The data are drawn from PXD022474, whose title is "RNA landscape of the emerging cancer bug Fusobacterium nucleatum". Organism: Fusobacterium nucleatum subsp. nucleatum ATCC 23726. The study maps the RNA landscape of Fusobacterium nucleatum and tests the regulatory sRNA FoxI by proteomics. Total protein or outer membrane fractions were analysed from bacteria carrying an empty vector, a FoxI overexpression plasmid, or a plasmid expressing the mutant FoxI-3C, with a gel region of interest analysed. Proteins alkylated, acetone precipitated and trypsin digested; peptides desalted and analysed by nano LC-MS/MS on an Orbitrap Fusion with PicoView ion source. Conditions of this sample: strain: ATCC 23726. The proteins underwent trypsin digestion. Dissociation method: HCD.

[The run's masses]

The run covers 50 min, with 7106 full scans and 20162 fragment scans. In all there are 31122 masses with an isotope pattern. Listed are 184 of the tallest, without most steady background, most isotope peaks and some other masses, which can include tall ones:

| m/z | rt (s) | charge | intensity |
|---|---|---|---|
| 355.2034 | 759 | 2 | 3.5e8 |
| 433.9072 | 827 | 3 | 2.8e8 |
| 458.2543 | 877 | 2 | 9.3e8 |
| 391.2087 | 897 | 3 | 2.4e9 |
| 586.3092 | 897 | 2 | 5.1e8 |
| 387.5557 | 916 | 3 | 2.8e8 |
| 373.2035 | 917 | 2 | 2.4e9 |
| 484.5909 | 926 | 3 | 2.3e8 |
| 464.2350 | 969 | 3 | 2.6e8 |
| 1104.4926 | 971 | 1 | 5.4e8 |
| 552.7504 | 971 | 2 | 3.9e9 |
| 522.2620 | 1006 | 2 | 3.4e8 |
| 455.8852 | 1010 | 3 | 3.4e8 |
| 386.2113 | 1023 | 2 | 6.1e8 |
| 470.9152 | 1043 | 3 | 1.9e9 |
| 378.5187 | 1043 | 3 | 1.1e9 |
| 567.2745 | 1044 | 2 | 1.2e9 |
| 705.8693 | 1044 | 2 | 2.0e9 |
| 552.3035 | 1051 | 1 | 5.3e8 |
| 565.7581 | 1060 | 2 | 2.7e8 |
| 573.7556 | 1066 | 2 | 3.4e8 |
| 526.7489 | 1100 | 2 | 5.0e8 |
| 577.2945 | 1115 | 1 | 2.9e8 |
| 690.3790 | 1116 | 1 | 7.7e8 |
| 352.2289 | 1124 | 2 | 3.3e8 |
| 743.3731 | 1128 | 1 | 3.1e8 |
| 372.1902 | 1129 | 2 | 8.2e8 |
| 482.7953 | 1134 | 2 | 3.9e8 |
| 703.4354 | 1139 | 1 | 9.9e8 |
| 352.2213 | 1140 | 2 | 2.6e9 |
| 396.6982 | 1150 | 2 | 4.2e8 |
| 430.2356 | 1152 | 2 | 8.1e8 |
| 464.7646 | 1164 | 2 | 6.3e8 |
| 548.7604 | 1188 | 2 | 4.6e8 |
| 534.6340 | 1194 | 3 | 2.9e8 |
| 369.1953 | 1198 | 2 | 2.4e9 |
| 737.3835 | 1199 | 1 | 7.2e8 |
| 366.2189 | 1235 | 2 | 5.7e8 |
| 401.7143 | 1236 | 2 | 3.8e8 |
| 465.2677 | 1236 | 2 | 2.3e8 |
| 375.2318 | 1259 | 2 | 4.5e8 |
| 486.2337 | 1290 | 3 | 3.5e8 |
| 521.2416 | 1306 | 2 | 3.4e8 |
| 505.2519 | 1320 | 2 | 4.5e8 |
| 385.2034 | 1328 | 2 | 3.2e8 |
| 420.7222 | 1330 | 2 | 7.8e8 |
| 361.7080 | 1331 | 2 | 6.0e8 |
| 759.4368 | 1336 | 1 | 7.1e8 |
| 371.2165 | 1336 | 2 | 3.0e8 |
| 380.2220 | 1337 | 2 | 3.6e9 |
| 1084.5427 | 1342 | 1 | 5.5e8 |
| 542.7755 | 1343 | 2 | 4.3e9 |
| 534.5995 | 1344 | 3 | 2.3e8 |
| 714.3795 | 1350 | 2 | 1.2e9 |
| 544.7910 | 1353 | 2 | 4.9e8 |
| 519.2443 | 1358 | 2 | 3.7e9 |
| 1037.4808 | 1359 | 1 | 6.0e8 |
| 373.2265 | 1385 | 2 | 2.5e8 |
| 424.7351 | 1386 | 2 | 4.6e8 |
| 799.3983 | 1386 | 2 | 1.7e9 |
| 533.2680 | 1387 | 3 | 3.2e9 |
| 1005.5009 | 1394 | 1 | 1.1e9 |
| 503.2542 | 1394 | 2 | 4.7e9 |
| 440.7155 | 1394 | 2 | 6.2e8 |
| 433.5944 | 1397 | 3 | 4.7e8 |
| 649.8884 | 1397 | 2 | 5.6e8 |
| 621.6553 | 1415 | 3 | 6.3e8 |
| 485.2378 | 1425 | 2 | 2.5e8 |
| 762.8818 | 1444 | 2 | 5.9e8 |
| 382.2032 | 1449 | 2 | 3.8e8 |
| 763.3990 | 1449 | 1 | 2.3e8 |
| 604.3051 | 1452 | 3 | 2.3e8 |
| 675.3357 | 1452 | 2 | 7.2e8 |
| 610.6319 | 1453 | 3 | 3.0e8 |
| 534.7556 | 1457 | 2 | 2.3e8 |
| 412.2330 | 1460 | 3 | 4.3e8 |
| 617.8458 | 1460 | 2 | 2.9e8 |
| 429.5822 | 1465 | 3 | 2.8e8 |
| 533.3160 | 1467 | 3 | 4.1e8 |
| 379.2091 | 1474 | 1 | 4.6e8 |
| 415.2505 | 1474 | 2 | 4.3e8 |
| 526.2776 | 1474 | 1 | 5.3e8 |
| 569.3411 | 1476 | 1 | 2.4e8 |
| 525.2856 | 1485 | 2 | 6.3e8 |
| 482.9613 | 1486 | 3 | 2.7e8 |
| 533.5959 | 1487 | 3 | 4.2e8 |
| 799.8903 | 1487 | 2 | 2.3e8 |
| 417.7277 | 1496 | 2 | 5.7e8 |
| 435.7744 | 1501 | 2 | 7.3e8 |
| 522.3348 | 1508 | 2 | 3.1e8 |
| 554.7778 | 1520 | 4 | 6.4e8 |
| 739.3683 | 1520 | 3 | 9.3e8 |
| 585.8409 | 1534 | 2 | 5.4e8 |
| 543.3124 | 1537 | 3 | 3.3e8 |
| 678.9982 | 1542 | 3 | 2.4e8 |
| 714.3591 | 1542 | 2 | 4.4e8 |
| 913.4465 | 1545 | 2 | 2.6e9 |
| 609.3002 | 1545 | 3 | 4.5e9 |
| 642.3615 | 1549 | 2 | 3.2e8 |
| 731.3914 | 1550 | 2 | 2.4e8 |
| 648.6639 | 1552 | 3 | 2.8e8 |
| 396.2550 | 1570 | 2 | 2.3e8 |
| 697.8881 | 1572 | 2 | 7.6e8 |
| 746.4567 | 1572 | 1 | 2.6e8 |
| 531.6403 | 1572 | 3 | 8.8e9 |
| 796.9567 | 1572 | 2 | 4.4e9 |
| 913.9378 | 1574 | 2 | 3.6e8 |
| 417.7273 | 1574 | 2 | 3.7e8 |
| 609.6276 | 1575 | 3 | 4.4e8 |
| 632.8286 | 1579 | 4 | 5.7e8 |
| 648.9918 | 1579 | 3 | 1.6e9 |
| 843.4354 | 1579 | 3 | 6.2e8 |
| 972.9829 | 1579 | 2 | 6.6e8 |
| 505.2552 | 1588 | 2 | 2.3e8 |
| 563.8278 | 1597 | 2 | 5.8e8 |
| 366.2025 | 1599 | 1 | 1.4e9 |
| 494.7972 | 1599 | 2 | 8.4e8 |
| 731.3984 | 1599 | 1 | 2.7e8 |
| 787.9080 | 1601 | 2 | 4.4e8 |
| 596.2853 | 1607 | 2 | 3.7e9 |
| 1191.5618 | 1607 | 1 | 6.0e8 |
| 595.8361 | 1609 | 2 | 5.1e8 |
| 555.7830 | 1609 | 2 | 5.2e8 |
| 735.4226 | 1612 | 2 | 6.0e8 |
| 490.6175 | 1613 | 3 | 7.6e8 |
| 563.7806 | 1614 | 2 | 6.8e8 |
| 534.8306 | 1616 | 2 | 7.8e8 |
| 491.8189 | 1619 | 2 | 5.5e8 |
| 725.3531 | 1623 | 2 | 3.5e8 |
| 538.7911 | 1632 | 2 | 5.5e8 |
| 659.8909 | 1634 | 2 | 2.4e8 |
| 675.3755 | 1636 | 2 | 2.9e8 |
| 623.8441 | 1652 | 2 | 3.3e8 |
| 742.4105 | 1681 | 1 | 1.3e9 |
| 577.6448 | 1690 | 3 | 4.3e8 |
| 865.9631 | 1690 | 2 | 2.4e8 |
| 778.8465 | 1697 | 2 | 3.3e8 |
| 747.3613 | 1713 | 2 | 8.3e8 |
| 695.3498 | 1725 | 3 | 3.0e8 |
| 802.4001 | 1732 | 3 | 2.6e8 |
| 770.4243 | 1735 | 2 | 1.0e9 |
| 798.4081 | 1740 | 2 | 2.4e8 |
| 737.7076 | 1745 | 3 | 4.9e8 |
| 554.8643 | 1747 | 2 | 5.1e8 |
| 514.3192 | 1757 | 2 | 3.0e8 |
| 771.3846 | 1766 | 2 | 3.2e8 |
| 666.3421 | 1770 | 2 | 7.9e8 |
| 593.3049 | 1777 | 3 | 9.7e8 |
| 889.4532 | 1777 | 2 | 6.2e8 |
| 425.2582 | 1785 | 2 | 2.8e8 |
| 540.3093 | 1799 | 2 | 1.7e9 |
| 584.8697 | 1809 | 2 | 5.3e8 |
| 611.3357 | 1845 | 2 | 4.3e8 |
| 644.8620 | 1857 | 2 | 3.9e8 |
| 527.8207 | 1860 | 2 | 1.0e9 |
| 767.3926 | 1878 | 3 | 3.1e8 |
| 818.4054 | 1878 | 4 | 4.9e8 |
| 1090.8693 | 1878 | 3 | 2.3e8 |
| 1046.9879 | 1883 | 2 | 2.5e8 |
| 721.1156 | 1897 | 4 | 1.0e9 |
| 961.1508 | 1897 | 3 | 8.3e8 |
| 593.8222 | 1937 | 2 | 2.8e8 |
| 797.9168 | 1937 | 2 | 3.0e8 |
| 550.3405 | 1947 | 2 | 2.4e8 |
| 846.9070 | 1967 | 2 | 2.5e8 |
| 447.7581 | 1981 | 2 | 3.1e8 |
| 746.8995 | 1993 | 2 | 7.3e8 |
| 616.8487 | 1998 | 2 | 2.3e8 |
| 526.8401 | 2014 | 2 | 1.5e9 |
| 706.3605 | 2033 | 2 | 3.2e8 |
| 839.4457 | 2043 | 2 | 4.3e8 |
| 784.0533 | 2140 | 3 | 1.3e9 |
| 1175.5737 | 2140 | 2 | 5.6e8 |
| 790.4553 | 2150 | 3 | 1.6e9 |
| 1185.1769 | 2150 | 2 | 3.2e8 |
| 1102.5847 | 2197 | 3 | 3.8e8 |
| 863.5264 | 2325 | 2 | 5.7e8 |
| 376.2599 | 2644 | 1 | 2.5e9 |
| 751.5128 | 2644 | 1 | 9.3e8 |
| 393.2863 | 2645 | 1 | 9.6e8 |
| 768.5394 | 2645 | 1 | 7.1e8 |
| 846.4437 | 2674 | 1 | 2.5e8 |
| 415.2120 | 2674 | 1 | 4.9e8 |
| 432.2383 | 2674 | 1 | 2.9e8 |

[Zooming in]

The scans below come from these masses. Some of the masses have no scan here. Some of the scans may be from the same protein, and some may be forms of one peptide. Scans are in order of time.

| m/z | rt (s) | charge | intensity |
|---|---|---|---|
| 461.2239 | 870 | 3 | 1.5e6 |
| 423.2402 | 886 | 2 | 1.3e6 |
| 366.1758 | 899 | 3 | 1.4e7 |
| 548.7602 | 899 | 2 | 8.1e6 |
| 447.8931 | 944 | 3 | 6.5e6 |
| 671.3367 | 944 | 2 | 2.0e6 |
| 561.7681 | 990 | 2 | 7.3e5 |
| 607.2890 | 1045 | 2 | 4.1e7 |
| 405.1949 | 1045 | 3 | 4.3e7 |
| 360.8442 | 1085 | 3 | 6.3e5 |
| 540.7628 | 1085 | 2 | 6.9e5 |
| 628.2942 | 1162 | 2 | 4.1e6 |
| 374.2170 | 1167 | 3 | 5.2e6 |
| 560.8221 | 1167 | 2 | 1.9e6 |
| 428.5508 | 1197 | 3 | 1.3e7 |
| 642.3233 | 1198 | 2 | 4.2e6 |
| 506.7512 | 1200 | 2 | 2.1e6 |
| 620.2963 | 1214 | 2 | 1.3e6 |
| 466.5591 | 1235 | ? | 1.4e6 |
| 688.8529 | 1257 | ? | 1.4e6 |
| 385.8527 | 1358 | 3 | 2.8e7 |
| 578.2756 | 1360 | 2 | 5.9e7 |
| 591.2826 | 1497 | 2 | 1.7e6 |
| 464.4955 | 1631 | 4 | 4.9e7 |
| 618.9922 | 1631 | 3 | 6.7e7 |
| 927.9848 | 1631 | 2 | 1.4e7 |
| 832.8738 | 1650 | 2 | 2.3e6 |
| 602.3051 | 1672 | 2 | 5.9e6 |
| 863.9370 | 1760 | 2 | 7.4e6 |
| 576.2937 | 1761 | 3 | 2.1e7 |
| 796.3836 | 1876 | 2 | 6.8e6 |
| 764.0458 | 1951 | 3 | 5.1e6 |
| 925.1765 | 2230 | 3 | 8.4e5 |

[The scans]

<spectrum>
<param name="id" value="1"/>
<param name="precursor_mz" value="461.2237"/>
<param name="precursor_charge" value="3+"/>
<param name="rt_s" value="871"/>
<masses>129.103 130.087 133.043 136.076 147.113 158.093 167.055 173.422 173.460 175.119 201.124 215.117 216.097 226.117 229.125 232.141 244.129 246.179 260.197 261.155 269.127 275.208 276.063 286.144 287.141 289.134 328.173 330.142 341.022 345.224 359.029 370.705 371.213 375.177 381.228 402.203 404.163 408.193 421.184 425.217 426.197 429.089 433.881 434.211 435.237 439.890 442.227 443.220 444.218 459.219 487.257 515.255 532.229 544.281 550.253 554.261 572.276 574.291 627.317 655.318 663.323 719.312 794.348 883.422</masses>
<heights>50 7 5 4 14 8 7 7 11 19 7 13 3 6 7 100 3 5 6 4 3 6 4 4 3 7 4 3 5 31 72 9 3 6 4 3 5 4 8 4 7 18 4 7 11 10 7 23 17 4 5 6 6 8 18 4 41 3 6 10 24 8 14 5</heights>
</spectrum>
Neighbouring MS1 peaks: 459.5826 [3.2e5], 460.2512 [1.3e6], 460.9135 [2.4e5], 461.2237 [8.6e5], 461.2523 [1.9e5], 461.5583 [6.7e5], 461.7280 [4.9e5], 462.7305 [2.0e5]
Top candidate: ERTGAGM(+15.99)LDC(+57.02)KK, probability 99%
From: Elongation factor Ts (tsf, Q8R600)
Labelled peaks: y1-H2O (129.103) | y1-NH3 (130.087) | imm. C(cam) (133.043) | y1 (147.113) | b2-NH3 (269.127) | y2 (275.208) | y7-CH4SO++ (402.203) | b8-NH3++ (408.193) | y7++ (434.211) | y3 (435.237) | parent-CH4SO+++ (439.890) | b4 (444.218) | a5 (487.257) | b5 (515.255) | a6 (544.281) | b6-H2O (554.261) | b6 (572.276) | b7-CH4SO (655.318) | b7 (719.312) | b9-CH4SO (883.422)

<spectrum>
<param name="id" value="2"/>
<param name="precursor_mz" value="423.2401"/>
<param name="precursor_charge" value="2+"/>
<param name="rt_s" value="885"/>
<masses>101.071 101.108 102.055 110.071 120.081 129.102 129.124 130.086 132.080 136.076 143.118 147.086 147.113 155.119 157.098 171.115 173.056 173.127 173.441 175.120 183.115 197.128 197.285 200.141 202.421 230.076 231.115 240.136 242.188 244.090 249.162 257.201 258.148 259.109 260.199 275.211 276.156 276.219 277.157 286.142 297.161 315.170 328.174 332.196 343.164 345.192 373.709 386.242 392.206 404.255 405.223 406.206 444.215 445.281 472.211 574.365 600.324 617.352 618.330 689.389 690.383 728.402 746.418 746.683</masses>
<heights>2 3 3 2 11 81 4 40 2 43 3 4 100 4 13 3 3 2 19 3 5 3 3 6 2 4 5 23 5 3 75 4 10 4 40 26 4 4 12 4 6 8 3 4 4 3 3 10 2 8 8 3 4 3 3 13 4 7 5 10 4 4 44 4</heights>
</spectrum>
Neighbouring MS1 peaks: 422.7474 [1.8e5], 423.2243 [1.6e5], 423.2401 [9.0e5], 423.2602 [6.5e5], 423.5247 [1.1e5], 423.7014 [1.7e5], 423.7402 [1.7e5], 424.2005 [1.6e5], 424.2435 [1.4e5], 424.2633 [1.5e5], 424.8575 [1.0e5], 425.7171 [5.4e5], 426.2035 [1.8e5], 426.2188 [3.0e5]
Top candidate: VGDGIEKK, probability 98%
From: a variant or close relative of Elongation factor Ts (tsf, Q8R600)
Labelled peaks: imm. K (101.108) | imm. E (102.055) | a2 (129.102) | y1-NH3 (130.086) | int GI-CO (143.118) | y1 (147.113) | b2 (157.098) | int GI (171.115) | int GD (173.056) | int EK-H2O (240.136) | y2-H2O (257.201) | int EK (258.148) | y2 (275.211) | int DGI (286.142) | int GDGI (343.164) | y6++ (345.192) | y7++ (373.709) | y3-H2O (386.242) | y3 (404.255) | y5 (574.365) | y6 (689.389) | y7-H2O (728.402) | y7 (746.418)

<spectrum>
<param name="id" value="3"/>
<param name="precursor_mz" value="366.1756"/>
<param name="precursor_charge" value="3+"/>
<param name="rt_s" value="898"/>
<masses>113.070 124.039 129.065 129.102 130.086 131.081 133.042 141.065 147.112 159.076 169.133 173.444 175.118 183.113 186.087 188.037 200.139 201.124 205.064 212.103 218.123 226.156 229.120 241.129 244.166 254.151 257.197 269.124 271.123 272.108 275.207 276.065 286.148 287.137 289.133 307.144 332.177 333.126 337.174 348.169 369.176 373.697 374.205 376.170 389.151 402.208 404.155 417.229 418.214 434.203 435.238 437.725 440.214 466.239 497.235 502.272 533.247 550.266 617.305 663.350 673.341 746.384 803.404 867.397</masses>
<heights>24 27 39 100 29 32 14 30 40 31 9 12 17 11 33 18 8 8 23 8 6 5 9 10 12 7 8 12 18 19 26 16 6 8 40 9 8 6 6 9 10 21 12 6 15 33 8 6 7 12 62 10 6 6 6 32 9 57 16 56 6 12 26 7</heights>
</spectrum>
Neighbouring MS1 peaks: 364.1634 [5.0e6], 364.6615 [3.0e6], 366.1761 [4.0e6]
Relative to scan 1, the neutral mass is about 285.14 Da lighter. The peaks in common include that scan's y1, y2, y3 and y7++. Moved by the same mass: that scan's b4 to 159.076 (b2 here), b6 to 287.137 (b4 here).
Top candidate: TGAGM(+15.99)LDC(+57.02)KK, probability 99%
From: Elongation factor Ts (tsf, Q8R600)
Labelled peaks: y1-H2O (129.102) | y1-NH3 (130.086) | a2 (131.081) | imm. C(cam) (133.042) | b2-H2O (141.065) | y1 (147.112) | b2 (159.076) | int GAG (186.087) | b3-H2O (212.103) | y3++ (218.123) | y2-H2O (257.197) | b4-H2O (269.124) | y2 (275.207) | b4 (287.137) | y5++ (332.177) | int LDC(+57.02) (389.151) | y7-CH4SO++ (402.208) | y3-H2O (417.229) | y3-NH3 (418.214) | y7++ (434.203) | y3 (435.238) | y4-NH3 (533.247) | y4 (550.266) | y5 (663.350) | y6-CH4SO (746.384) | y7-CH4SO (803.404) | y7 (867.397)

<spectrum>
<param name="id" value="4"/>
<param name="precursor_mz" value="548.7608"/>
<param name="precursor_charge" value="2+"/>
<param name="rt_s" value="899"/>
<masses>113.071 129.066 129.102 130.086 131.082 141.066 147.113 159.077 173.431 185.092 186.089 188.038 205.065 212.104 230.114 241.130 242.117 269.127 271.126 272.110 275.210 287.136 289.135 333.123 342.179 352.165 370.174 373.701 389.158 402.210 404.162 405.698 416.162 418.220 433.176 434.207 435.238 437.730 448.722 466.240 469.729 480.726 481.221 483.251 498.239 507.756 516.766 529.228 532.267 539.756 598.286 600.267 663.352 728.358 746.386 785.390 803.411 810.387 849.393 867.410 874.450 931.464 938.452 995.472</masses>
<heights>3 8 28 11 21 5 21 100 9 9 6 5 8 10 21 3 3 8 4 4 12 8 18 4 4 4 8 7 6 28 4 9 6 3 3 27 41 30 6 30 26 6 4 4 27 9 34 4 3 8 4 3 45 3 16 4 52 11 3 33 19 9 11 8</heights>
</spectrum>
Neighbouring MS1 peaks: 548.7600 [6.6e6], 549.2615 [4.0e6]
Same neutral mass as scan 3, in a different charge state and at about the same time. Recurring here: that scan's b2, b4, y1, y2, y3, y5, y7 and y7++.
Top candidate: TGAGM(+15.99)LDC(+57.02)KK, probability 99%
From: Elongation factor Ts (tsf, Q8R600)
Labelled peaks: int GA (129.066) | y1-H2O (129.102) | y1-NH3 (130.086) | a2 (131.082) | b2-H2O (141.066) | y1 (147.113) | b2 (159.077) | int GAG (186.089) | int GM(+15.99) (205.065) | b3-H2O (212.104) | b3 (230.114) | b4-H2O (269.127) | y2 (275.210) | b4 (287.136) | int C(+57.02)K (289.135) | int GAGM(+15.99) (333.123) | b5-CH4SO (370.174) | y6-CH4SO++ (373.701) | y7-CH4SO++ (402.210) | int DC(+57.02)K (404.162) | y6++ (405.698) | b5-H2O (416.162) | y3-NH3 (418.220) | int GM(+15.99)LD (433.176) | y7++ (434.207) | y3 (435.238) | y8-CH4SO++ (437.730) | y9-CH4SO++ (466.240) | y8++ (469.729) | y9++ (498.239) | parent-CH4SO++ (516.766) | parent-H2O++ (539.756) | b7-CH4SO (598.286) | y5 (663.352) | y6-CH4SO (746.386) | y7-CH4SO (803.411) | y6 (810.387) | y7-H2O (849.393) | y7 (867.410) | y8-CH4SO (874.450) | y9-CH4SO (931.464) | y8 (938.452) | y9 (995.472)

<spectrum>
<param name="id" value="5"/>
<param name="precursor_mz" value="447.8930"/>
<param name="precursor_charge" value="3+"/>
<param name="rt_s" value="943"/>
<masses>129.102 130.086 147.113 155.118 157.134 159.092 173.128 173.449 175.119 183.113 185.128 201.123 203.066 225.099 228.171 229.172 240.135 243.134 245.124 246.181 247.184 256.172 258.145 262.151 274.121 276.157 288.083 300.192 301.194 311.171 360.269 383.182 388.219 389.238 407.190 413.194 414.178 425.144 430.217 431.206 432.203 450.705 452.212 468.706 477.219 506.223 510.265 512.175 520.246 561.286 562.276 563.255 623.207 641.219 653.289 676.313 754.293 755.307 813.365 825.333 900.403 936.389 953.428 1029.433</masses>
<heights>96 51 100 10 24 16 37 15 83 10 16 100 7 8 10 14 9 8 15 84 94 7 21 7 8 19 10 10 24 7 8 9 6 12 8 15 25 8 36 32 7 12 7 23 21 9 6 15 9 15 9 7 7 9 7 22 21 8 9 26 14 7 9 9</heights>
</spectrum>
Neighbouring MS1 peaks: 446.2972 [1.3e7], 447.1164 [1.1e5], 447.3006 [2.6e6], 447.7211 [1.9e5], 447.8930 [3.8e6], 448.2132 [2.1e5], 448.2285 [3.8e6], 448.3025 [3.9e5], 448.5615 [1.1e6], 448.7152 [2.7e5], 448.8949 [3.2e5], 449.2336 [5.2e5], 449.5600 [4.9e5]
Top candidate: KALESHDGDIEK, probability 99%
From: Elongation factor Ts (tsf, Q8R600)
Labelled peaks: y1-H2O (129.102) | y1-NH3 (130.086) | y1 (147.113) | b2-NH3 (183.113) | y2-H2O (258.145) | y2 (276.157) | int DGD (288.083) | y3 (389.238) | y7++ (407.190) | y8++ (450.705) | b9-NH3++ (468.706) | b9++ (477.219) | y9-H2O++ (506.223) | y5 (561.286) | y10-NH3++ (563.255) | y6 (676.313) | y7 (813.365) | y8 (900.403) | b9 (953.428)

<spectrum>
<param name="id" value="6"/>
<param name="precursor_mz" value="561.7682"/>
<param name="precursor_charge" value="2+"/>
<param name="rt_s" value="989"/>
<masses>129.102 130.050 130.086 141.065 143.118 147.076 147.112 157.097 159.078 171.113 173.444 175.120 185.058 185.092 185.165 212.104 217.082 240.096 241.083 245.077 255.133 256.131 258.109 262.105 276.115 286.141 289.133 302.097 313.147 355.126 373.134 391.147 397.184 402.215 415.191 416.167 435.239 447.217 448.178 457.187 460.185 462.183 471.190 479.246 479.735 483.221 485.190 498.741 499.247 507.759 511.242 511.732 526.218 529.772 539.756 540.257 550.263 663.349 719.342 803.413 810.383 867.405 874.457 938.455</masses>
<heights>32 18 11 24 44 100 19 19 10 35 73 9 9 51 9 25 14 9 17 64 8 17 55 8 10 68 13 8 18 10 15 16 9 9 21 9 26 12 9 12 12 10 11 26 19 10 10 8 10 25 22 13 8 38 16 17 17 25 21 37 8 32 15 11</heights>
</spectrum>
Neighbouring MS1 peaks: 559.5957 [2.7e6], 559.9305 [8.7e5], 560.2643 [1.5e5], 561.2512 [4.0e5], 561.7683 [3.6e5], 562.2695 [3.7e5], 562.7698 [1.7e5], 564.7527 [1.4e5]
Compared with scan 4, the neutral mass is about 26.01 Da heavier. Shared peaks include that scan's y1, y3, y5, y6 and y7. Moved by the same mass: scan 4's b2 to 185.092, b3 to 256.131, b4 to 313.147.
Top candidate: (+26.02)-TGAGM(+15.99)LDC(+57.02)KK, probability 60%
From: Elongation factor Ts (tsf, Q8R600), if the peptide is right
Labelled peaks: y1-H2O (129.102) | y1-NH3 (130.086) | y1 (147.112) | a2 (157.097) | b2 (185.092) | b3 (256.131) | b4 (313.147) | y6-NH3++ (397.184) | y3 (435.239) | b5 (460.185) | parent-CH4SO++ (529.772) | y4 (550.263) | y5 (663.349) | y6 (810.383) | y7 (867.405)

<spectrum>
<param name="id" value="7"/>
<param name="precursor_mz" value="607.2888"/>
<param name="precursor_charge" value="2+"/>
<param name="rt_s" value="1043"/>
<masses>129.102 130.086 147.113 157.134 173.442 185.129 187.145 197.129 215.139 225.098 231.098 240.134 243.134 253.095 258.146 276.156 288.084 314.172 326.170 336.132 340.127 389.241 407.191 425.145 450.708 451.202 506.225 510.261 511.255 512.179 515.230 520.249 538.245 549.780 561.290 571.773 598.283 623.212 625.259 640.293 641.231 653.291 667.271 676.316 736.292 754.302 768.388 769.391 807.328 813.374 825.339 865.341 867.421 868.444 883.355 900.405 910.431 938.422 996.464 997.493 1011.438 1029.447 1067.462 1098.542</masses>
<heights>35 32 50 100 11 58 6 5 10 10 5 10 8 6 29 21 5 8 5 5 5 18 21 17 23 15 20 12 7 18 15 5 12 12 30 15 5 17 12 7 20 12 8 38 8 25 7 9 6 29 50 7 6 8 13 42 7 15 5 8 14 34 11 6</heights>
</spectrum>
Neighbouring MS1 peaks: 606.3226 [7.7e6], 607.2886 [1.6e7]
Compared with scan 5, this peptide measures about 128.09 Da lighter. The peaks in common include that scan's y2, y3, y5, y6, y7, y7++, y8 and y8++. Moved by the same mass: that scan's b9 to 825.339 (b8 here).
Top candidate: ALESHDGDIEK, probability 99%
From: Elongation factor Ts (tsf, Q8R600)
Labelled peaks: y1-H2O (129.102) | y1-NH3 (130.086) | y1 (147.113) | a2 (157.134) | b2 (185.129) | int LE-CO (215.139) | int SH (225.098) | int LE (243.134) | int HD (253.095) | y2-H2O (258.146) | y2 (276.156) | int DGD (288.084) | b3 (314.172) | int SHD (340.127) | y3 (389.241) | y7++ (407.191) | int HDGD (425.145) | y8++ (450.708) | y9-H2O++ (506.225) | y9++ (515.230) | b5-H2O (520.249) | y5 (561.290) | y10++ (571.773) | parent-H2O++ (598.283) | b6 (653.291) | y6 (676.316) | b8-H2O (807.328) | y7 (813.374) | b8 (825.339) | y8 (900.405) | a9 (910.431) | b9 (938.422) | y9-H2O (1011.438) | y9 (1029.447) | b10 (1067.462)

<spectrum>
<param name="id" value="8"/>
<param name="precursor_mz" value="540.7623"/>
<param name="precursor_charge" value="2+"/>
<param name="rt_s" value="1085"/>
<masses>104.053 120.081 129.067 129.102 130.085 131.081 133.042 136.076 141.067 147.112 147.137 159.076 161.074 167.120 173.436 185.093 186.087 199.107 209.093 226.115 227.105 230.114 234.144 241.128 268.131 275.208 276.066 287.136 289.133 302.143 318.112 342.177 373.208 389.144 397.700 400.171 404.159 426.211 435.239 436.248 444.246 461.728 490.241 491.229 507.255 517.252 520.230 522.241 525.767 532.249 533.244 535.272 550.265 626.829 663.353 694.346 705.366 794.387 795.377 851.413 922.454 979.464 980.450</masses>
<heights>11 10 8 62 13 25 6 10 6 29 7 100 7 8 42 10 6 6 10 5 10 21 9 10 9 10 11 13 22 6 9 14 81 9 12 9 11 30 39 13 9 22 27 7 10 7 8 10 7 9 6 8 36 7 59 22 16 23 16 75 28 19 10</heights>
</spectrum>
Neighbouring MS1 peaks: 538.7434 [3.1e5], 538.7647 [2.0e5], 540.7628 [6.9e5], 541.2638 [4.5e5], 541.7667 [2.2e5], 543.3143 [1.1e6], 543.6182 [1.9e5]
Relative to scan 3, this peptide measures about 15.99 Da lighter. The peaks in common include that scan's b2, b4, y1, y2, y3, y4 and y5. Shifted by that mass, divided by the ion's charge: that scan's y7 to 851.413, y7++ to 426.211.
Top candidate: TGAGMLDC(+57.02)KK, probability 99%
From: Elongation factor Ts (tsf, Q8R600)
Labelled peaks: imm. M (104.053) | int GA (129.067) | y1-H2O (129.102) | y1-NH3 (130.085) | a2 (131.081) | imm. C(cam) (133.042) | b2-H2O (141.067) | y1 (147.112) | b2 (159.076) | int GAG (186.087) | b3 (230.114) | y2 (275.208) | int DC(+57.02) (276.066) | b4 (287.136) | int C(+57.02)K (289.133) | y6++ (397.700) | b5-H2O (400.171) | int DC(+57.02)K (404.159) | y7++ (426.211) | y3 (435.239) | y8++ (461.728) | y9++ (490.241) | parent-NH3++ (532.249) | y4-NH3 (533.244) | y4 (550.265) | y5 (663.353) | y6 (794.387) | y7 (851.413) | y8 (922.454) | y9 (979.464)

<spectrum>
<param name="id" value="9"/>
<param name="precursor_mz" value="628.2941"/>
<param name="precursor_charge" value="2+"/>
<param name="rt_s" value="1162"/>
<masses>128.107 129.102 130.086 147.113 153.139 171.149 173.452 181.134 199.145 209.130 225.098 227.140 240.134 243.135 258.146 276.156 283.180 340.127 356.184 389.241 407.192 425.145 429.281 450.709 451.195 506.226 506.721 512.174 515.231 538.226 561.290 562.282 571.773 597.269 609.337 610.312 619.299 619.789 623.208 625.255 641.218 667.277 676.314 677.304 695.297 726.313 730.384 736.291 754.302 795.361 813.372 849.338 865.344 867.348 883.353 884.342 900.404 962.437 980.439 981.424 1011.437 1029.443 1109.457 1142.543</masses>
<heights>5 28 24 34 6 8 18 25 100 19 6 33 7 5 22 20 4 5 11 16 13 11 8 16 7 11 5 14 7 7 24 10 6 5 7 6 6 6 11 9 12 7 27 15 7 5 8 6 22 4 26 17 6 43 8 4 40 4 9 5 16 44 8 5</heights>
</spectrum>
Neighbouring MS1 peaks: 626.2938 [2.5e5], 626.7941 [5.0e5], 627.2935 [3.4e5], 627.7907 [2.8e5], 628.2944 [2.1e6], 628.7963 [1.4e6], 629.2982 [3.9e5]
Relative to scan 7, the neutral mass is about 42.01 Da heavier. Shared peaks include that scan's y6, y7, y7++, y8, y8++, y9, y9++ and y10++. Moved by the same mass: that scan's b2 to 227.140, b3 to 356.184, b6 to 695.297, b8 to 867.348, b9 to 980.439.
Top candidate: (+42.01)-ALESHDGDIEK, probability 85%
From: Elongation factor Ts (tsf, Q8R600)
Labelled peaks: y1-H2O (129.102) | y1-NH3 (130.086) | y1 (147.113) | a2 (199.145) | b2-H2O (209.130) | int SH (225.098) | b2 (227.140) | int LE (243.135) | y2-H2O (258.146) | y2 (276.156) | int SHD (340.127) | b3 (356.184) | y3 (389.241) | y7++ (407.192) | int HDGD (425.145) | y8++ (450.709) | y9-H2O++ (506.226) | y9-NH3++ (506.721) | y9++ (515.231) | y5 (561.290) | y10++ (571.773) | parent-H2O++ (619.299) | parent-NH3++ (619.789) | y6 (676.314) | b6 (695.297) | y7-H2O (795.361) | y7 (813.372) | b8-H2O (849.338) | b8 (867.348) | y8 (900.404) | b9-H2O (962.437) | b9 (980.439) | y9-H2O (1011.437) | y9 (1029.443) | y10 (1142.543)

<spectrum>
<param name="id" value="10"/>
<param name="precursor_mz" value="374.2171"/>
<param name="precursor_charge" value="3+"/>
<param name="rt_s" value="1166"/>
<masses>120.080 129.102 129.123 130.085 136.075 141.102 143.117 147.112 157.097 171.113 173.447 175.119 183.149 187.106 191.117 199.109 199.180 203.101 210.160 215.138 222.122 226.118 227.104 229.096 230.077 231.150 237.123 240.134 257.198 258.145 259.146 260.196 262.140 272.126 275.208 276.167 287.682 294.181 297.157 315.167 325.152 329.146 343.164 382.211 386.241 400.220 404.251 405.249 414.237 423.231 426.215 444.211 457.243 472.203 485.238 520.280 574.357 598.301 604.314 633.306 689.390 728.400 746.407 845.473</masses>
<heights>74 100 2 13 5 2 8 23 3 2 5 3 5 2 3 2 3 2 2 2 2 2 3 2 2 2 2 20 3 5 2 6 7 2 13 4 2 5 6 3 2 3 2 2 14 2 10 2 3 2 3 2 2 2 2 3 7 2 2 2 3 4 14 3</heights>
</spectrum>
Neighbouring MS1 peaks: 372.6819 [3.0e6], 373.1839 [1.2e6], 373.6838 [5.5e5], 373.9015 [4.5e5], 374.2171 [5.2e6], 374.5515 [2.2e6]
Compared with scan 2, this peptide measures about 275.16 Da heavier. Recurring here: that scan's y1, y2, y3, y5, y6 and y7.
Top candidate: FKVGDGIEKK, probability 99%
From: a variant or close relative of Elongation factor Ts (tsf, Q8R600)
Labelled peaks: imm. F (120.080) | y1-H2O (129.102) | y1-NH3 (130.085) | int GI-CO (143.117) | y1 (147.112) | int VG (157.097) | int GI (171.113) | int GDG (230.077) | int EK-H2O (240.134) | y2-H2O (257.198) | int EK (258.145) | b2-NH3 (259.146) | int VGD (272.126) | y2 (275.208) | b2 (276.167) | y5++ (287.682) | int VGDG (329.146) | int GDGI (343.164) | y3-H2O (386.241) | int KVGD (400.220) | y3 (404.251) | y8-H2O++ (414.237) | y5 (574.357) | b6 (604.314) | y6 (689.390) | y7-H2O (728.400) | y7 (746.407) | y8 (845.473)

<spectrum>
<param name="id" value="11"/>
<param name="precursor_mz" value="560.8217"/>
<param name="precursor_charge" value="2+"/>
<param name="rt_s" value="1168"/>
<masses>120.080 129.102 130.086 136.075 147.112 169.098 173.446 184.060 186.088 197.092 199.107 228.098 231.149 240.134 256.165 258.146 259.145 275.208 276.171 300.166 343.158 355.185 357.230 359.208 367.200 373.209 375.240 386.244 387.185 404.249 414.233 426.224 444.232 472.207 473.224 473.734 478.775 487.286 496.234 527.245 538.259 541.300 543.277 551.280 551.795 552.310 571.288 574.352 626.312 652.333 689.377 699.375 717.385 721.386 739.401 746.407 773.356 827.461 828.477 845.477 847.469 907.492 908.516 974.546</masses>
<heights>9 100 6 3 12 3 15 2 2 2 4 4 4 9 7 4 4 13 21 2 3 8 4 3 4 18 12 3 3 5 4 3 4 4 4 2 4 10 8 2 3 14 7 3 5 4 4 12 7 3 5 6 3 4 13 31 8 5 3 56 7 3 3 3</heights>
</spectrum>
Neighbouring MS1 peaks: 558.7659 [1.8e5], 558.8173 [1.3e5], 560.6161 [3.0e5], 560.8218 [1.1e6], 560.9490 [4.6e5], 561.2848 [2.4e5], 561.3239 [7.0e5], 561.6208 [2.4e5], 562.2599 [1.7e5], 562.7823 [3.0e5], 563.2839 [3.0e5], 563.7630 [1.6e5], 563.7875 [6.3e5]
The same neutral mass as scan 10, in a different charge state and at about the same time. The peaks in common include scan 10's b2, y1, y2, y3, y5, y6, y7 and y8.
Top candidate: FKVGDGIEKK, probability 99%
From: a variant or close relative of Elongation factor Ts (tsf, Q8R600)
Labelled peaks: imm. F (120.080) | y1-H2O (129.102) | y1-NH3 (130.086) | y1 (147.112) | int EK-H2O (240.134) | int EK (258.146) | b2-NH3 (259.145) | y2 (275.208) | b2 (276.171) | int GDGI (343.158) | b3-H2O (357.230) | b3 (375.240) | y3-H2O (386.244) | y3 (404.249) | y8-H2O++ (414.233) | y9-NH3++ (478.775) | y9++ (487.286) | parent-NH3++ (552.310) | y5 (574.352) | y6 (689.377) | b7-H2O (699.375) | b7 (717.385) | y7 (746.407) | y8-H2O (827.461) | y8 (845.477) | b9 (974.546)

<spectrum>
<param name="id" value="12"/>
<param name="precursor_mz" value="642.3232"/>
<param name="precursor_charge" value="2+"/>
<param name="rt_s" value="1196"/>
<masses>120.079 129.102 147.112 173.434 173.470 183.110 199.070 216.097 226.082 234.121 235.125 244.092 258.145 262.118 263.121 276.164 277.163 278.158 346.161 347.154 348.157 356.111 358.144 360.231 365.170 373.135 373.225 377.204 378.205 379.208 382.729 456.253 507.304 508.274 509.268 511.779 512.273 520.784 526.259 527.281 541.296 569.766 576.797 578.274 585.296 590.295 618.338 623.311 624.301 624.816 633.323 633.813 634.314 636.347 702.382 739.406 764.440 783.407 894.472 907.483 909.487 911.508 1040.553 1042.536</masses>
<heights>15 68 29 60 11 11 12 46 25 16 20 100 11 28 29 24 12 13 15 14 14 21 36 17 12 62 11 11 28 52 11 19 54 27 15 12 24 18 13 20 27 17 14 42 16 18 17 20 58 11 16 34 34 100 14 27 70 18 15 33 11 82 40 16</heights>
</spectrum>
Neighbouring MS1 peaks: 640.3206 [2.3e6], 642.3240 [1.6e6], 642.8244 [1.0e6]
Top candidate: NEEFKEFGRK, probability 99%
From: Elongation factor Ts (tsf, Q8R600)
Labelled peaks: imm. F (120.079) | y1-H2O (129.102) | y1 (147.112) | a2 (216.097) | b2-H2O (226.082) | b2 (244.092) | int KE (258.145) | b3-NH3 (356.111) | y3 (360.231) | b3 (373.135) | y6++ (382.729) | y7++ (456.253) | y4 (507.304) | y8-H2O++ (511.779) | y8-NH3++ (512.273) | y8++ (520.784) | y9++ (585.296) | y5-H2O (618.338) | parent-H2O++ (633.323) | parent-NH3++ (633.813) | parent-NH3++ isotope (634.314) | y5 (636.347) | y6 (764.440) | y7-NH3 (894.472) | y7 (911.508) | y8 (1040.553)

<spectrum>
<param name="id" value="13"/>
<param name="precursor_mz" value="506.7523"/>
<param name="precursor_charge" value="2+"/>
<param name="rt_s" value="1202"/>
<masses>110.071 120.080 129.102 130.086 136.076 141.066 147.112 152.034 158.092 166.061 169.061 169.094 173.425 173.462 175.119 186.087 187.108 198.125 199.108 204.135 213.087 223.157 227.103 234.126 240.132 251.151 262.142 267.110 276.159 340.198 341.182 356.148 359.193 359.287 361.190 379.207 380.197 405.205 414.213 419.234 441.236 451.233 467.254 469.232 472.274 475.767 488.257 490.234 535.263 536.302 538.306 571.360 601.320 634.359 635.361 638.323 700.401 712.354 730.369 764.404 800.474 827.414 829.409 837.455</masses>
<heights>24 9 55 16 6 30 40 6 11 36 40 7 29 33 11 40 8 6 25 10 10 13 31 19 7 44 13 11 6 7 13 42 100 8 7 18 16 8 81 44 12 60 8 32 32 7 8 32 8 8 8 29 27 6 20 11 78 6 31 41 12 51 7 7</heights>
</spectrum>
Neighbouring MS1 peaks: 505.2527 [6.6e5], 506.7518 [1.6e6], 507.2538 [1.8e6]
Top candidate: unassigned

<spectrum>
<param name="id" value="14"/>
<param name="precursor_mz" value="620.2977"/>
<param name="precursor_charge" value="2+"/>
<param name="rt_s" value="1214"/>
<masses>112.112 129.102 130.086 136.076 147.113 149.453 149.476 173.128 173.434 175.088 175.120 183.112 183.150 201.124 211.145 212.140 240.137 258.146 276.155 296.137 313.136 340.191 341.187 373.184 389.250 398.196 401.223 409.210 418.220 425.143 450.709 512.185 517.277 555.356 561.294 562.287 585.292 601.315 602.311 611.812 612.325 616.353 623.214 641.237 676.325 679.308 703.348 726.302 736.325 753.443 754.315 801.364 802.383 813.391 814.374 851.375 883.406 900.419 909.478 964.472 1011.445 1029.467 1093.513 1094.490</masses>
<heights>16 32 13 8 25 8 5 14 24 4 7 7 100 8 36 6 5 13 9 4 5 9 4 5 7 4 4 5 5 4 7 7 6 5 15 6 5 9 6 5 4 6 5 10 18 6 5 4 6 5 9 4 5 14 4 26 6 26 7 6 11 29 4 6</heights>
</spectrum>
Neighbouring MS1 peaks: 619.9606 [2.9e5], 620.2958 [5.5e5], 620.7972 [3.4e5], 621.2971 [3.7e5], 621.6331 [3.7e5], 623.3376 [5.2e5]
Relative to scan 7, this peptide measures about 26.02 Da heavier. Shared peaks include scan 7's y1, y2, y5, y6, y7, y8, y8++ and y9. Shifted by that mass: scan 7's b2 to 211.145, b3 to 340.191, b6 to 679.308.
Top candidate: (+26.02)-ALESHDGDIEK, probability 80%
From: Elongation factor Ts (tsf, Q8R600), if the peptide is right
Labelled peaks: y1-H2O (129.102) | y1-NH3 (130.086) | y1 (147.113) | a2 (183.150) | b2 (211.145) | y2-H2O (258.146) | y2 (276.155) | b3 (340.191) | b4-H2O (409.210) | int HDGD (425.143) | y8++ (450.709) | y5 (561.294) | y6 (676.325) | b6 (679.308) | b7 (736.325) | y7 (813.391) | y8 (900.419) | y9-H2O (1011.445) | y9 (1029.467)

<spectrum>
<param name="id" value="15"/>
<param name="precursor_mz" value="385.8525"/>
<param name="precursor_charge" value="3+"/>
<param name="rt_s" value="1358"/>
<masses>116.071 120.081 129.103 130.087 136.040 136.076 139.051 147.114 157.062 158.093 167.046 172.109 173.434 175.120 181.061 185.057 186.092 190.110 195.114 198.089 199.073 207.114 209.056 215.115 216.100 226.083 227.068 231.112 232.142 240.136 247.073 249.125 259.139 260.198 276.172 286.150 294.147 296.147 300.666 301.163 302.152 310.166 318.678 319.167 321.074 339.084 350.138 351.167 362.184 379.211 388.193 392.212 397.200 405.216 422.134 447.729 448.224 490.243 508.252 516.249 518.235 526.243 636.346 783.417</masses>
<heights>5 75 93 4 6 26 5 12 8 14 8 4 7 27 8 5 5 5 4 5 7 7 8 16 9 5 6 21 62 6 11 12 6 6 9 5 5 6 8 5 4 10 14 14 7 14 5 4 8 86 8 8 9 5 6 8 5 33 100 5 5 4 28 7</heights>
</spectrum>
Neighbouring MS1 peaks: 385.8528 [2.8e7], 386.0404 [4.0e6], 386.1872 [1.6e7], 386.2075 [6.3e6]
Against scan 12, this peptide measures about 128.10 Da lighter. Moved by the same mass, divided by the ion's charge: scan 12's y3 to 232.142 (y2 here), y4 to 379.211 (y3 here), y5 to 508.252 (y4 here), y6 to 636.346 (y5 here), y6++ to 318.678 (y5++ here).
Top candidate: NEEFKEFGR, probability 99%
From: Elongation factor Ts (tsf, Q8R600)
Labelled peaks: imm. F (120.081) | y1-NH3 (158.093) | y1 (175.120) | y3++ (190.110) | y2-NH3 (215.115) | a2 (216.100) | b2-H2O (226.083) | b2-NH3 (227.068) | y2 (232.142) | int FK (276.172) | y5-NH3++ (310.166) | y5++ (318.678) | y3-NH3 (362.184) | y3 (379.211) | y6++ (392.212) | int EFK (405.216) | y7-H2O++ (447.729) | y7-NH3++ (448.224) | y4-H2O (490.243) | y4 (508.252) | y5 (636.346) | y6 (783.417)

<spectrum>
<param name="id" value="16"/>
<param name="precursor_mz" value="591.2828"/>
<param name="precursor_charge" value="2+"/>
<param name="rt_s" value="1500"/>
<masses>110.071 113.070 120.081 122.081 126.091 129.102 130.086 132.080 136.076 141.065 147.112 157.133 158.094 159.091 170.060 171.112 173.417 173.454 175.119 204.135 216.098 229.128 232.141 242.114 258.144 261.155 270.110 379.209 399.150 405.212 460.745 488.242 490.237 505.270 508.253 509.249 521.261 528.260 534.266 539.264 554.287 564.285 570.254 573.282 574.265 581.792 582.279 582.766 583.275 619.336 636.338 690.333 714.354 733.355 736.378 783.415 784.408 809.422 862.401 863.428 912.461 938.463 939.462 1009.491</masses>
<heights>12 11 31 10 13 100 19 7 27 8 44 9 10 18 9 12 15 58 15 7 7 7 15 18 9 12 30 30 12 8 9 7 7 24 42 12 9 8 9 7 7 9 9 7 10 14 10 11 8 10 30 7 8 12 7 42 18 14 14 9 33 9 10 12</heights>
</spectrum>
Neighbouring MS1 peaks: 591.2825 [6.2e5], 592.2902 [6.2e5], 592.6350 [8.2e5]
Against scan 15, this peptide measures about 26.02 Da heavier. Recurring here: that scan's y1, y2, y3, y4, y5 and y6.
Top candidate: (+26.02)-NEEFKEFGR, probability 90%
From: Elongation factor Ts (tsf, Q8R600)
Labelled peaks: a1 (113.070) | imm. F (120.081) | b1 (141.065) | y1-NH3 (158.094) | y1 (175.119) | y2 (232.141) | a2 (242.114) | b2 (270.110) | y3 (379.209) | b3 (399.150) | int EFK (405.212) | y4-H2O (490.237) | y4 (508.253) | y8++ (521.261) | parent-H2O++ (582.279) | parent-NH3++ (582.766) | y5 (636.338) | y6 (783.415) | y7 (912.461)

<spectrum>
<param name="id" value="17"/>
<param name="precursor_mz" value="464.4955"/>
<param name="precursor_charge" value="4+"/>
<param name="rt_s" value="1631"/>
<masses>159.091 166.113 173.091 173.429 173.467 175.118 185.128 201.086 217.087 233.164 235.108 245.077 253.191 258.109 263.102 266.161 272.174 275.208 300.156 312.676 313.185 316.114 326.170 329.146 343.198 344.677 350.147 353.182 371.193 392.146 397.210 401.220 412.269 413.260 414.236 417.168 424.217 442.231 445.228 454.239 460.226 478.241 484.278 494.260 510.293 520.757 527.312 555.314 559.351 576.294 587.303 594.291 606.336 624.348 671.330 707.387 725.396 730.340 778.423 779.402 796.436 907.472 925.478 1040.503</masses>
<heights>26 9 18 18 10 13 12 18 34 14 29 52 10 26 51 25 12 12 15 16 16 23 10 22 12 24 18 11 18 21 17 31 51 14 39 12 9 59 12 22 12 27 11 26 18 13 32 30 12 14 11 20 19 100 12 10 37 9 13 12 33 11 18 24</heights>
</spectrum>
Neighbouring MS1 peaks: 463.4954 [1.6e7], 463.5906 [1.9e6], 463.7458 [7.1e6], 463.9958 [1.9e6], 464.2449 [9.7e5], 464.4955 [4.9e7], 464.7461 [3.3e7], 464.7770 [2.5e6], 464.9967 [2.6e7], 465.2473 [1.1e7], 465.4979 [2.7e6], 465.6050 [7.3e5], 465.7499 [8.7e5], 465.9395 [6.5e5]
Top candidate: IAAEGLIFDEATPDHKK, probability 99%
From: Elongation factor Ts (tsf, Q8R600)
Labelled peaks: b2 (185.128) | int AEG (258.109) | y2 (275.208) | int EGL (300.156) | y5++ (312.676) | int DEA (316.114) | int AAEG (329.146) | int PDH (350.147) | int AEGL (371.193) | int FDE (392.146) | y3 (412.269) | a5 (414.236) | b5-H2O (424.217) | b5 (442.231) | y8-H2O++ (454.239) | int PDHK (478.241) | y9++ (520.757) | b6 (555.314) | y10++ (594.291) | y5-H2O (606.336) | y5 (624.348) | y6-H2O (707.387) | y6 (725.396) | y7-H2O (778.423) | y7-NH3 (779.402) | y7 (796.436) | y8-H2O (907.472) | y8 (925.478) | y9 (1040.503)

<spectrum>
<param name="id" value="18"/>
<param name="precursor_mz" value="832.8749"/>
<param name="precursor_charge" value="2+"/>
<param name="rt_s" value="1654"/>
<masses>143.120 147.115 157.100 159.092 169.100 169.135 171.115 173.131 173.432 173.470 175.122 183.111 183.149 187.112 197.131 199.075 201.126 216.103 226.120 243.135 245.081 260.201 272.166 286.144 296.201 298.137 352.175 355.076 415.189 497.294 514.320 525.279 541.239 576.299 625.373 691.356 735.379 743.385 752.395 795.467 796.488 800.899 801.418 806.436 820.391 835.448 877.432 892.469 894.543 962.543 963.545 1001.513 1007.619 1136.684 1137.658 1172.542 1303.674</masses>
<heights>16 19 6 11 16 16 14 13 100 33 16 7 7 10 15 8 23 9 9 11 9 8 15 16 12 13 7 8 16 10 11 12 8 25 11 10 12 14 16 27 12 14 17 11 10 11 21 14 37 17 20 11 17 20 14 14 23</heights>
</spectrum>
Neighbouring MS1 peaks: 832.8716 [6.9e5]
Top candidate: no peptide assigned

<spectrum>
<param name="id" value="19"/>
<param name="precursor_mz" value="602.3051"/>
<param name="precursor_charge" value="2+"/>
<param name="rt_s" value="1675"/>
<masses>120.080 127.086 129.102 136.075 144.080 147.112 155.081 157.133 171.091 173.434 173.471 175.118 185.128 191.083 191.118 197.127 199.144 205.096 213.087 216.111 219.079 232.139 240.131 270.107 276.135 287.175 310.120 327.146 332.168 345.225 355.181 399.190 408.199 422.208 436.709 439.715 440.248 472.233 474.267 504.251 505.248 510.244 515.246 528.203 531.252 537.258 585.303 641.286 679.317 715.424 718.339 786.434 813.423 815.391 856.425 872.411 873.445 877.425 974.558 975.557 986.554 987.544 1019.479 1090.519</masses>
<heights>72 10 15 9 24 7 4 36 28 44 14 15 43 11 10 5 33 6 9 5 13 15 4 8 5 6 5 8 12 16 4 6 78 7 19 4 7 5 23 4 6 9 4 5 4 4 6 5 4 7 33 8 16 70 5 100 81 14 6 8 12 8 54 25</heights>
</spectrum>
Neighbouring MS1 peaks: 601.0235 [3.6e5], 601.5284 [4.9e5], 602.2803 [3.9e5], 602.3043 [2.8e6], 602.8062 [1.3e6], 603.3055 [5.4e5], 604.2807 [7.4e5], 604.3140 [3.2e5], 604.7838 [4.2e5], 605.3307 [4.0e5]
Top candidate: IAFGPDEEIGR, probability 99%
From: Peptidase T (pepT, P58794)
Labelled peaks: imm. F (120.080) | int GP-CO (127.086) | int GP (155.081) | a2 (157.133) | y1 (175.118) | b2 (185.128) | int FG (205.096) | int PD (213.087) | y2 (232.139) | int GPD (270.107) | int AFG (276.135) | y3 (345.225) | y7-H2O++ (399.190) | y7++ (408.199) | y8++ (436.709) | y4 (474.267) | y9++ (510.244) | y5-H2O (585.303) | y6 (718.339) | y7 (815.391) | y8 (872.411) | y9 (1019.479) | y10 (1090.519)

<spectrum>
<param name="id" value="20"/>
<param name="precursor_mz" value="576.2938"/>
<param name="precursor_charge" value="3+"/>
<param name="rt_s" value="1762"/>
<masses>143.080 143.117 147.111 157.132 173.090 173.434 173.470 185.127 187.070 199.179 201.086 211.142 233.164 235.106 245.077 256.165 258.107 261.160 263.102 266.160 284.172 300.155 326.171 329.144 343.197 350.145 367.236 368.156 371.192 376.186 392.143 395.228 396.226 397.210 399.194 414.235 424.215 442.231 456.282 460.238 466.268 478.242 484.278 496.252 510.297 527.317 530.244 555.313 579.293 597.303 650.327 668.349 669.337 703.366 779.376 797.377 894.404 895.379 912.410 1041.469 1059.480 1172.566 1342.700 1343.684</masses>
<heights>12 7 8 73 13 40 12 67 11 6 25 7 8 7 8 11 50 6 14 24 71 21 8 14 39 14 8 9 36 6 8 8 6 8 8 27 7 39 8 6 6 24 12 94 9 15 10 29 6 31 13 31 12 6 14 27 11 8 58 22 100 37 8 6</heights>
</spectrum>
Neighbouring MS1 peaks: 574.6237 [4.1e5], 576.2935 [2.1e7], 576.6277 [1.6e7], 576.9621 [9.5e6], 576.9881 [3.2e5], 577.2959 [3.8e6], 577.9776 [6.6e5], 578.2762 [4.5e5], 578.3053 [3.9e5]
Compared with scan 17, the neutral mass is about 128.09 Da lighter. Recurring here: scan 17's b2, b5 and b6. Shifted by that mass: scan 17's y2 to 147.111 (y1 here), y3 to 284.172 (y2 here), y5 to 496.252 (y4 here), y6 to 597.303 (y5 here), y7 to 668.349 (y6 here).
Top candidate: IAAEGLIFDEATPDHK, probability 99%
From: Elongation factor Ts (tsf, Q8R600)
Labelled peaks: y1 (147.111) | a2 (157.132) | b2 (185.127) | int EG (187.070) | int AE (201.086) | int IF-CO (233.164) | int FD-CO (235.106) | int DE (245.077) | b3 (256.165) | int AEG (258.107) | int IF (261.160) | int FD (263.102) | y2-H2O (266.160) | y2 (284.172) | int EGL (300.155) | int AAEG (329.144) | int PDH (350.145) | int AEGL (371.192) | int IFD (376.186) | int FDE (392.143) | y3 (399.194) | a5 (414.235) | b5-H2O (424.215) | b5 (442.231) | y4-H2O (478.242) | y4 (496.252) | a6 (527.317) | y9++ (530.244) | b6 (555.313) | y5-H2O (579.293) | y5 (597.303) | y6-H2O (650.327) | y6 (668.349) | y7-H2O (779.376) | y7 (797.377) | y8-H2O (894.404) | y8-NH3 (895.379) | y8 (912.410) | y9-H2O (1041.469) | y9 (1059.480) | y10 (1172.566)

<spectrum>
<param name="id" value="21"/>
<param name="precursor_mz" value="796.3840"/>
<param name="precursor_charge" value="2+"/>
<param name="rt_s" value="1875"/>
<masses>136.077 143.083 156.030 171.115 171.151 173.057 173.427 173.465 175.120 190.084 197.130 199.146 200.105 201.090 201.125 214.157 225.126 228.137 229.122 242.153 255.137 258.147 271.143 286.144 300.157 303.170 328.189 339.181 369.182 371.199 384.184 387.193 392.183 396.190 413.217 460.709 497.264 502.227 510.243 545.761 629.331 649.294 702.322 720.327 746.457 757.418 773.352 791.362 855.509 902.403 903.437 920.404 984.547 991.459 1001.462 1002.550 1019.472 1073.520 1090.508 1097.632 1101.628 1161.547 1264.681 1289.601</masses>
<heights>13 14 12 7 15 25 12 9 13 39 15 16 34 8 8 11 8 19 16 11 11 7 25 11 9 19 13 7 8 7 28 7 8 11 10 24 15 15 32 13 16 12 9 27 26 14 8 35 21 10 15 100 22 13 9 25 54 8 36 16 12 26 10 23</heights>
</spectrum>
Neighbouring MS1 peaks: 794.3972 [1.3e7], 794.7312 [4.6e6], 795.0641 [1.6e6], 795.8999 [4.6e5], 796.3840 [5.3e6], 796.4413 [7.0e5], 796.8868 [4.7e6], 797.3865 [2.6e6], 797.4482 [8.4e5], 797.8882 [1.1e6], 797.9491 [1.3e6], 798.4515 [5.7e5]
Top candidate: KEEDFAAEVAAQING, probability 99%
From: a variant or close relative of Elongation factor Ts (tsf, Q8R600)
Labelled peaks: int AA (143.083) | int VA (171.115) | y2-NH3 (173.057) | y2 (190.084) | int AQ (200.105) | int AE (201.090) | int EV-CO (201.125) | int QI-CO (214.157) | int IN (228.137) | int EV (229.122) | int QI (242.153) | b2 (258.147) | int AAQ (271.143) | y3-NH3 (286.144) | int AEV (300.157) | y3 (303.170) | b3-H2O (369.182) | b3 (387.193) | b7++ (396.190) | y4-H2O (413.217) | b8++ (460.709) | b4 (502.227) | b9++ (510.243) | b10++ (545.761) | b5 (649.294) | b6-H2O (702.322) | b6 (720.327) | b7-H2O (773.352) | b7 (791.362) | b8-H2O (902.403) | b8 (920.404) | b9-H2O (1001.462) | b9 (1019.472) | y11-NH3 (1073.520) | b10 (1090.508) | b11 (1161.547) | b12 (1289.601)

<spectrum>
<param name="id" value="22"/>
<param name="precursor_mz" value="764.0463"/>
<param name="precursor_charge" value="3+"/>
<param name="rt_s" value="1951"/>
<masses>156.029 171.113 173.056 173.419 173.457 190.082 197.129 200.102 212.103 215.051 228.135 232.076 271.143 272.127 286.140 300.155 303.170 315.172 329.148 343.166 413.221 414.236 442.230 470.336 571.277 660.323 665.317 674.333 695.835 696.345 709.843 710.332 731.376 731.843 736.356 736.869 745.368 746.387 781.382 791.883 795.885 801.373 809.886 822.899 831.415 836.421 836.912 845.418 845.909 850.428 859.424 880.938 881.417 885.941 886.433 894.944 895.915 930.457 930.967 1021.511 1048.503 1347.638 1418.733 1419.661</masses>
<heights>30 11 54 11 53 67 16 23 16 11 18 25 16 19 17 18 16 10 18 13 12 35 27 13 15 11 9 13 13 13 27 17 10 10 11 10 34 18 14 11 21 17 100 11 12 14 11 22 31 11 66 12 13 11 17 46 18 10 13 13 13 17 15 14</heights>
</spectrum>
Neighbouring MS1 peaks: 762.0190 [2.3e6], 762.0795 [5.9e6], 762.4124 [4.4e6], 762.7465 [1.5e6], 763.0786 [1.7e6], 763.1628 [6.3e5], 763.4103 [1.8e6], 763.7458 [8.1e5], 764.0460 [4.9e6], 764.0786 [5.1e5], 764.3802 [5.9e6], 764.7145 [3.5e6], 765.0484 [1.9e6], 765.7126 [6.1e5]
Compared with scan 21, this peptide measures about 698.36 Da heavier. Shared peaks include scan 21's y2 and y3. Shifted by that mass, divided by the ion's charge: scan 21's b5 to 1347.638 (b12 here), b7++ to 745.368 (b14++ here), b8++ to 809.886 (b15++ here), b9++ to 859.424 (b16++ here), b10++ to 894.944 (b17++ here).
Top candidate: VGDGIEKKEEDFAAEVAAQING, probability 99%
From: a variant or close relative of Elongation factor Ts (tsf, Q8R600)
Labelled peaks: int GI (171.113) | y2-NH3 (173.056) | y2 (190.082) | int IN (228.135) | int AAQ (271.143) | b3 (272.127) | y3-NH3 (286.140) | int GIE (300.155) | y3 (303.170) | b4 (329.148) | int GDGI (343.166) | y4-H2O (413.221) | b8++ (414.236) | b5 (442.230) | b6 (571.277) | b12-H2O++ (665.317) | b12++ (674.333) | b13++ (709.843) | b14-H2O++ (736.356) | b14++ (745.368) | b15-NH3++ (801.373) | b15++ (809.886) | b16-H2O++ (850.428) | b16++ (859.424) | b17-H2O++ (885.941) | b17-NH3++ (886.433) | b17++ (894.944) | b18++ (930.457) | b18++ isotope (930.967) | b12 (1347.638)

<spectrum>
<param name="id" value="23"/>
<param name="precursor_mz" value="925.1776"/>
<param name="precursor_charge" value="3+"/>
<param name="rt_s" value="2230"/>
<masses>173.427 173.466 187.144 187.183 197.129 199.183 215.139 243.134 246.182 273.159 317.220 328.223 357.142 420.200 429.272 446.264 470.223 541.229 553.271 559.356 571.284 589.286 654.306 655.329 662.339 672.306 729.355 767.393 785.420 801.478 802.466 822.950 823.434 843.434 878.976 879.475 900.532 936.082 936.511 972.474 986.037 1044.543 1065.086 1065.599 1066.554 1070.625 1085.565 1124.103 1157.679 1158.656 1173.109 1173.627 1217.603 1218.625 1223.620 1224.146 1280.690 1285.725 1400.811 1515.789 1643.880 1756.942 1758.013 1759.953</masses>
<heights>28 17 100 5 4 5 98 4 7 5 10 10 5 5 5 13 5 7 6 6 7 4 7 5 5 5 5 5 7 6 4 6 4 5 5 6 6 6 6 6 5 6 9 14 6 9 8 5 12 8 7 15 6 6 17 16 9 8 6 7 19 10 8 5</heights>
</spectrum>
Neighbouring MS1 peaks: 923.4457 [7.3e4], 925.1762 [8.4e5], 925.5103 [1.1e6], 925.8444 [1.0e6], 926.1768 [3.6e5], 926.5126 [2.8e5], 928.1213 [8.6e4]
Top candidate: TLITTDGTTLLGADDKSGIVEIIEAVK, probability 99%
From: Peptidase T (pepT, P58794)
Labelled peaks: a2 (187.144) | b2-H2O (197.129) | b2 (215.139) | int EI (243.134) | y2 (246.182) | y3 (317.220) | b3 (328.223) | b4 (429.272) | y4 (446.264) | y5 (559.356) | y15-NH3++ (785.420) | y7 (801.478) | b17-H2O++ (843.434) | y17++ (878.976) | y17++ isotope (879.475) | y8 (900.532) | y19++ (986.037) | y21++ (1065.086) | y10 (1070.625) | y11 (1157.679) | y23++ (1173.109) | y13 (1400.811) | y16 (1643.880) | y17 (1756.942)

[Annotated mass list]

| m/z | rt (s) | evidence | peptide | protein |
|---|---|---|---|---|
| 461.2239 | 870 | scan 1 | ERTGAGM(+15.99)LDC(+57.02)KK | tsf |
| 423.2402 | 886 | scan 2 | VGDGIEKK | a variant or close relative of tsf |
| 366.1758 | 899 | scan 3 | TGAGM(+15.99)LDC(+57.02)KK | tsf |
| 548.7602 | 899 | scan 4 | TGAGM(+15.99)LDC(+57.02)KK | tsf |
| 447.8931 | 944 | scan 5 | KALESHDGDIEK | tsf |
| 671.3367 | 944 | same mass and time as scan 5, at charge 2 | KALESHDGDIEK | tsf |
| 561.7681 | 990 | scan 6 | (+26.02)-TGAGM(+15.99)LDC(+57.02)KK (uncertain) | tsf, if the peptide is right |
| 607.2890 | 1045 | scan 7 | ALESHDGDIEK | tsf |
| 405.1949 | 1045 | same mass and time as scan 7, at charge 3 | ALESHDGDIEK | tsf |
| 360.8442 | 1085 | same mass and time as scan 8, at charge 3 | TGAGMLDC(+57.02)KK | tsf |
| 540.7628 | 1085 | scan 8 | TGAGMLDC(+57.02)KK | tsf |
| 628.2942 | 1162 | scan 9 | (+42.01)-ALESHDGDIEK | tsf |
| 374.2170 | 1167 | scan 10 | FKVGDGIEKK | a variant or close relative of tsf |
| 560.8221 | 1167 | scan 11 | FKVGDGIEKK | a variant or close relative of tsf |
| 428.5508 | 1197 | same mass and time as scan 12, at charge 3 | NEEFKEFGRK | tsf |
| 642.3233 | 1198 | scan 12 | NEEFKEFGRK | tsf |
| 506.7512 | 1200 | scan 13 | unknown | - |
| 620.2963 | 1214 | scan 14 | (+26.02)-ALESHDGDIEK (uncertain) | tsf, if the peptide is right |
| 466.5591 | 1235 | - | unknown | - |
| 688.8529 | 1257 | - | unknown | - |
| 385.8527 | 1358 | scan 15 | NEEFKEFGR | tsf |
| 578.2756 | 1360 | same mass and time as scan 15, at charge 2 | NEEFKEFGR | tsf |
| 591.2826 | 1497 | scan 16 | (+26.02)-NEEFKEFGR | tsf |
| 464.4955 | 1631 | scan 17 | IAAEGLIFDEATPDHKK | tsf |
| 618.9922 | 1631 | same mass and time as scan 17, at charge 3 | IAAEGLIFDEATPDHKK | tsf |
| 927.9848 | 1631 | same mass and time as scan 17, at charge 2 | IAAEGLIFDEATPDHKK | tsf |
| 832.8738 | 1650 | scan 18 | unknown | - |
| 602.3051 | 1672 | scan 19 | IAFGPDEEIGR | pepT |
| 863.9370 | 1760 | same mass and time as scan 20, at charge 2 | IAAEGLIFDEATPDHK | tsf |
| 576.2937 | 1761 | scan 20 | IAAEGLIFDEATPDHK | tsf |
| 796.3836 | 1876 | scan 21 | KEEDFAAEVAAQING | a variant or close relative of tsf |
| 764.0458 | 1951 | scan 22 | VGDGIEKKEEDFAAEVAAQING | a variant or close relative of tsf |
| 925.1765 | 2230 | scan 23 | TLITTDGTTLLGADDKSGIVEIIEAVK | pepT |

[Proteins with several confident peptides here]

- Scans 1, 2, 3, 4, 5, 7, 8, 9, 10, 11, 12, 15, 16, 17, 20, 21 and 22: 12 peptides of Elongation factor Ts (tsf, Q8R600) or of its close relatives. Scans 6 and 14 may belong here too.
- Scans 19 and 23: 2 peptides of Peptidase T (pepT, P58794). These scans cover residues 132-158 and 173-183 of its 412 residues.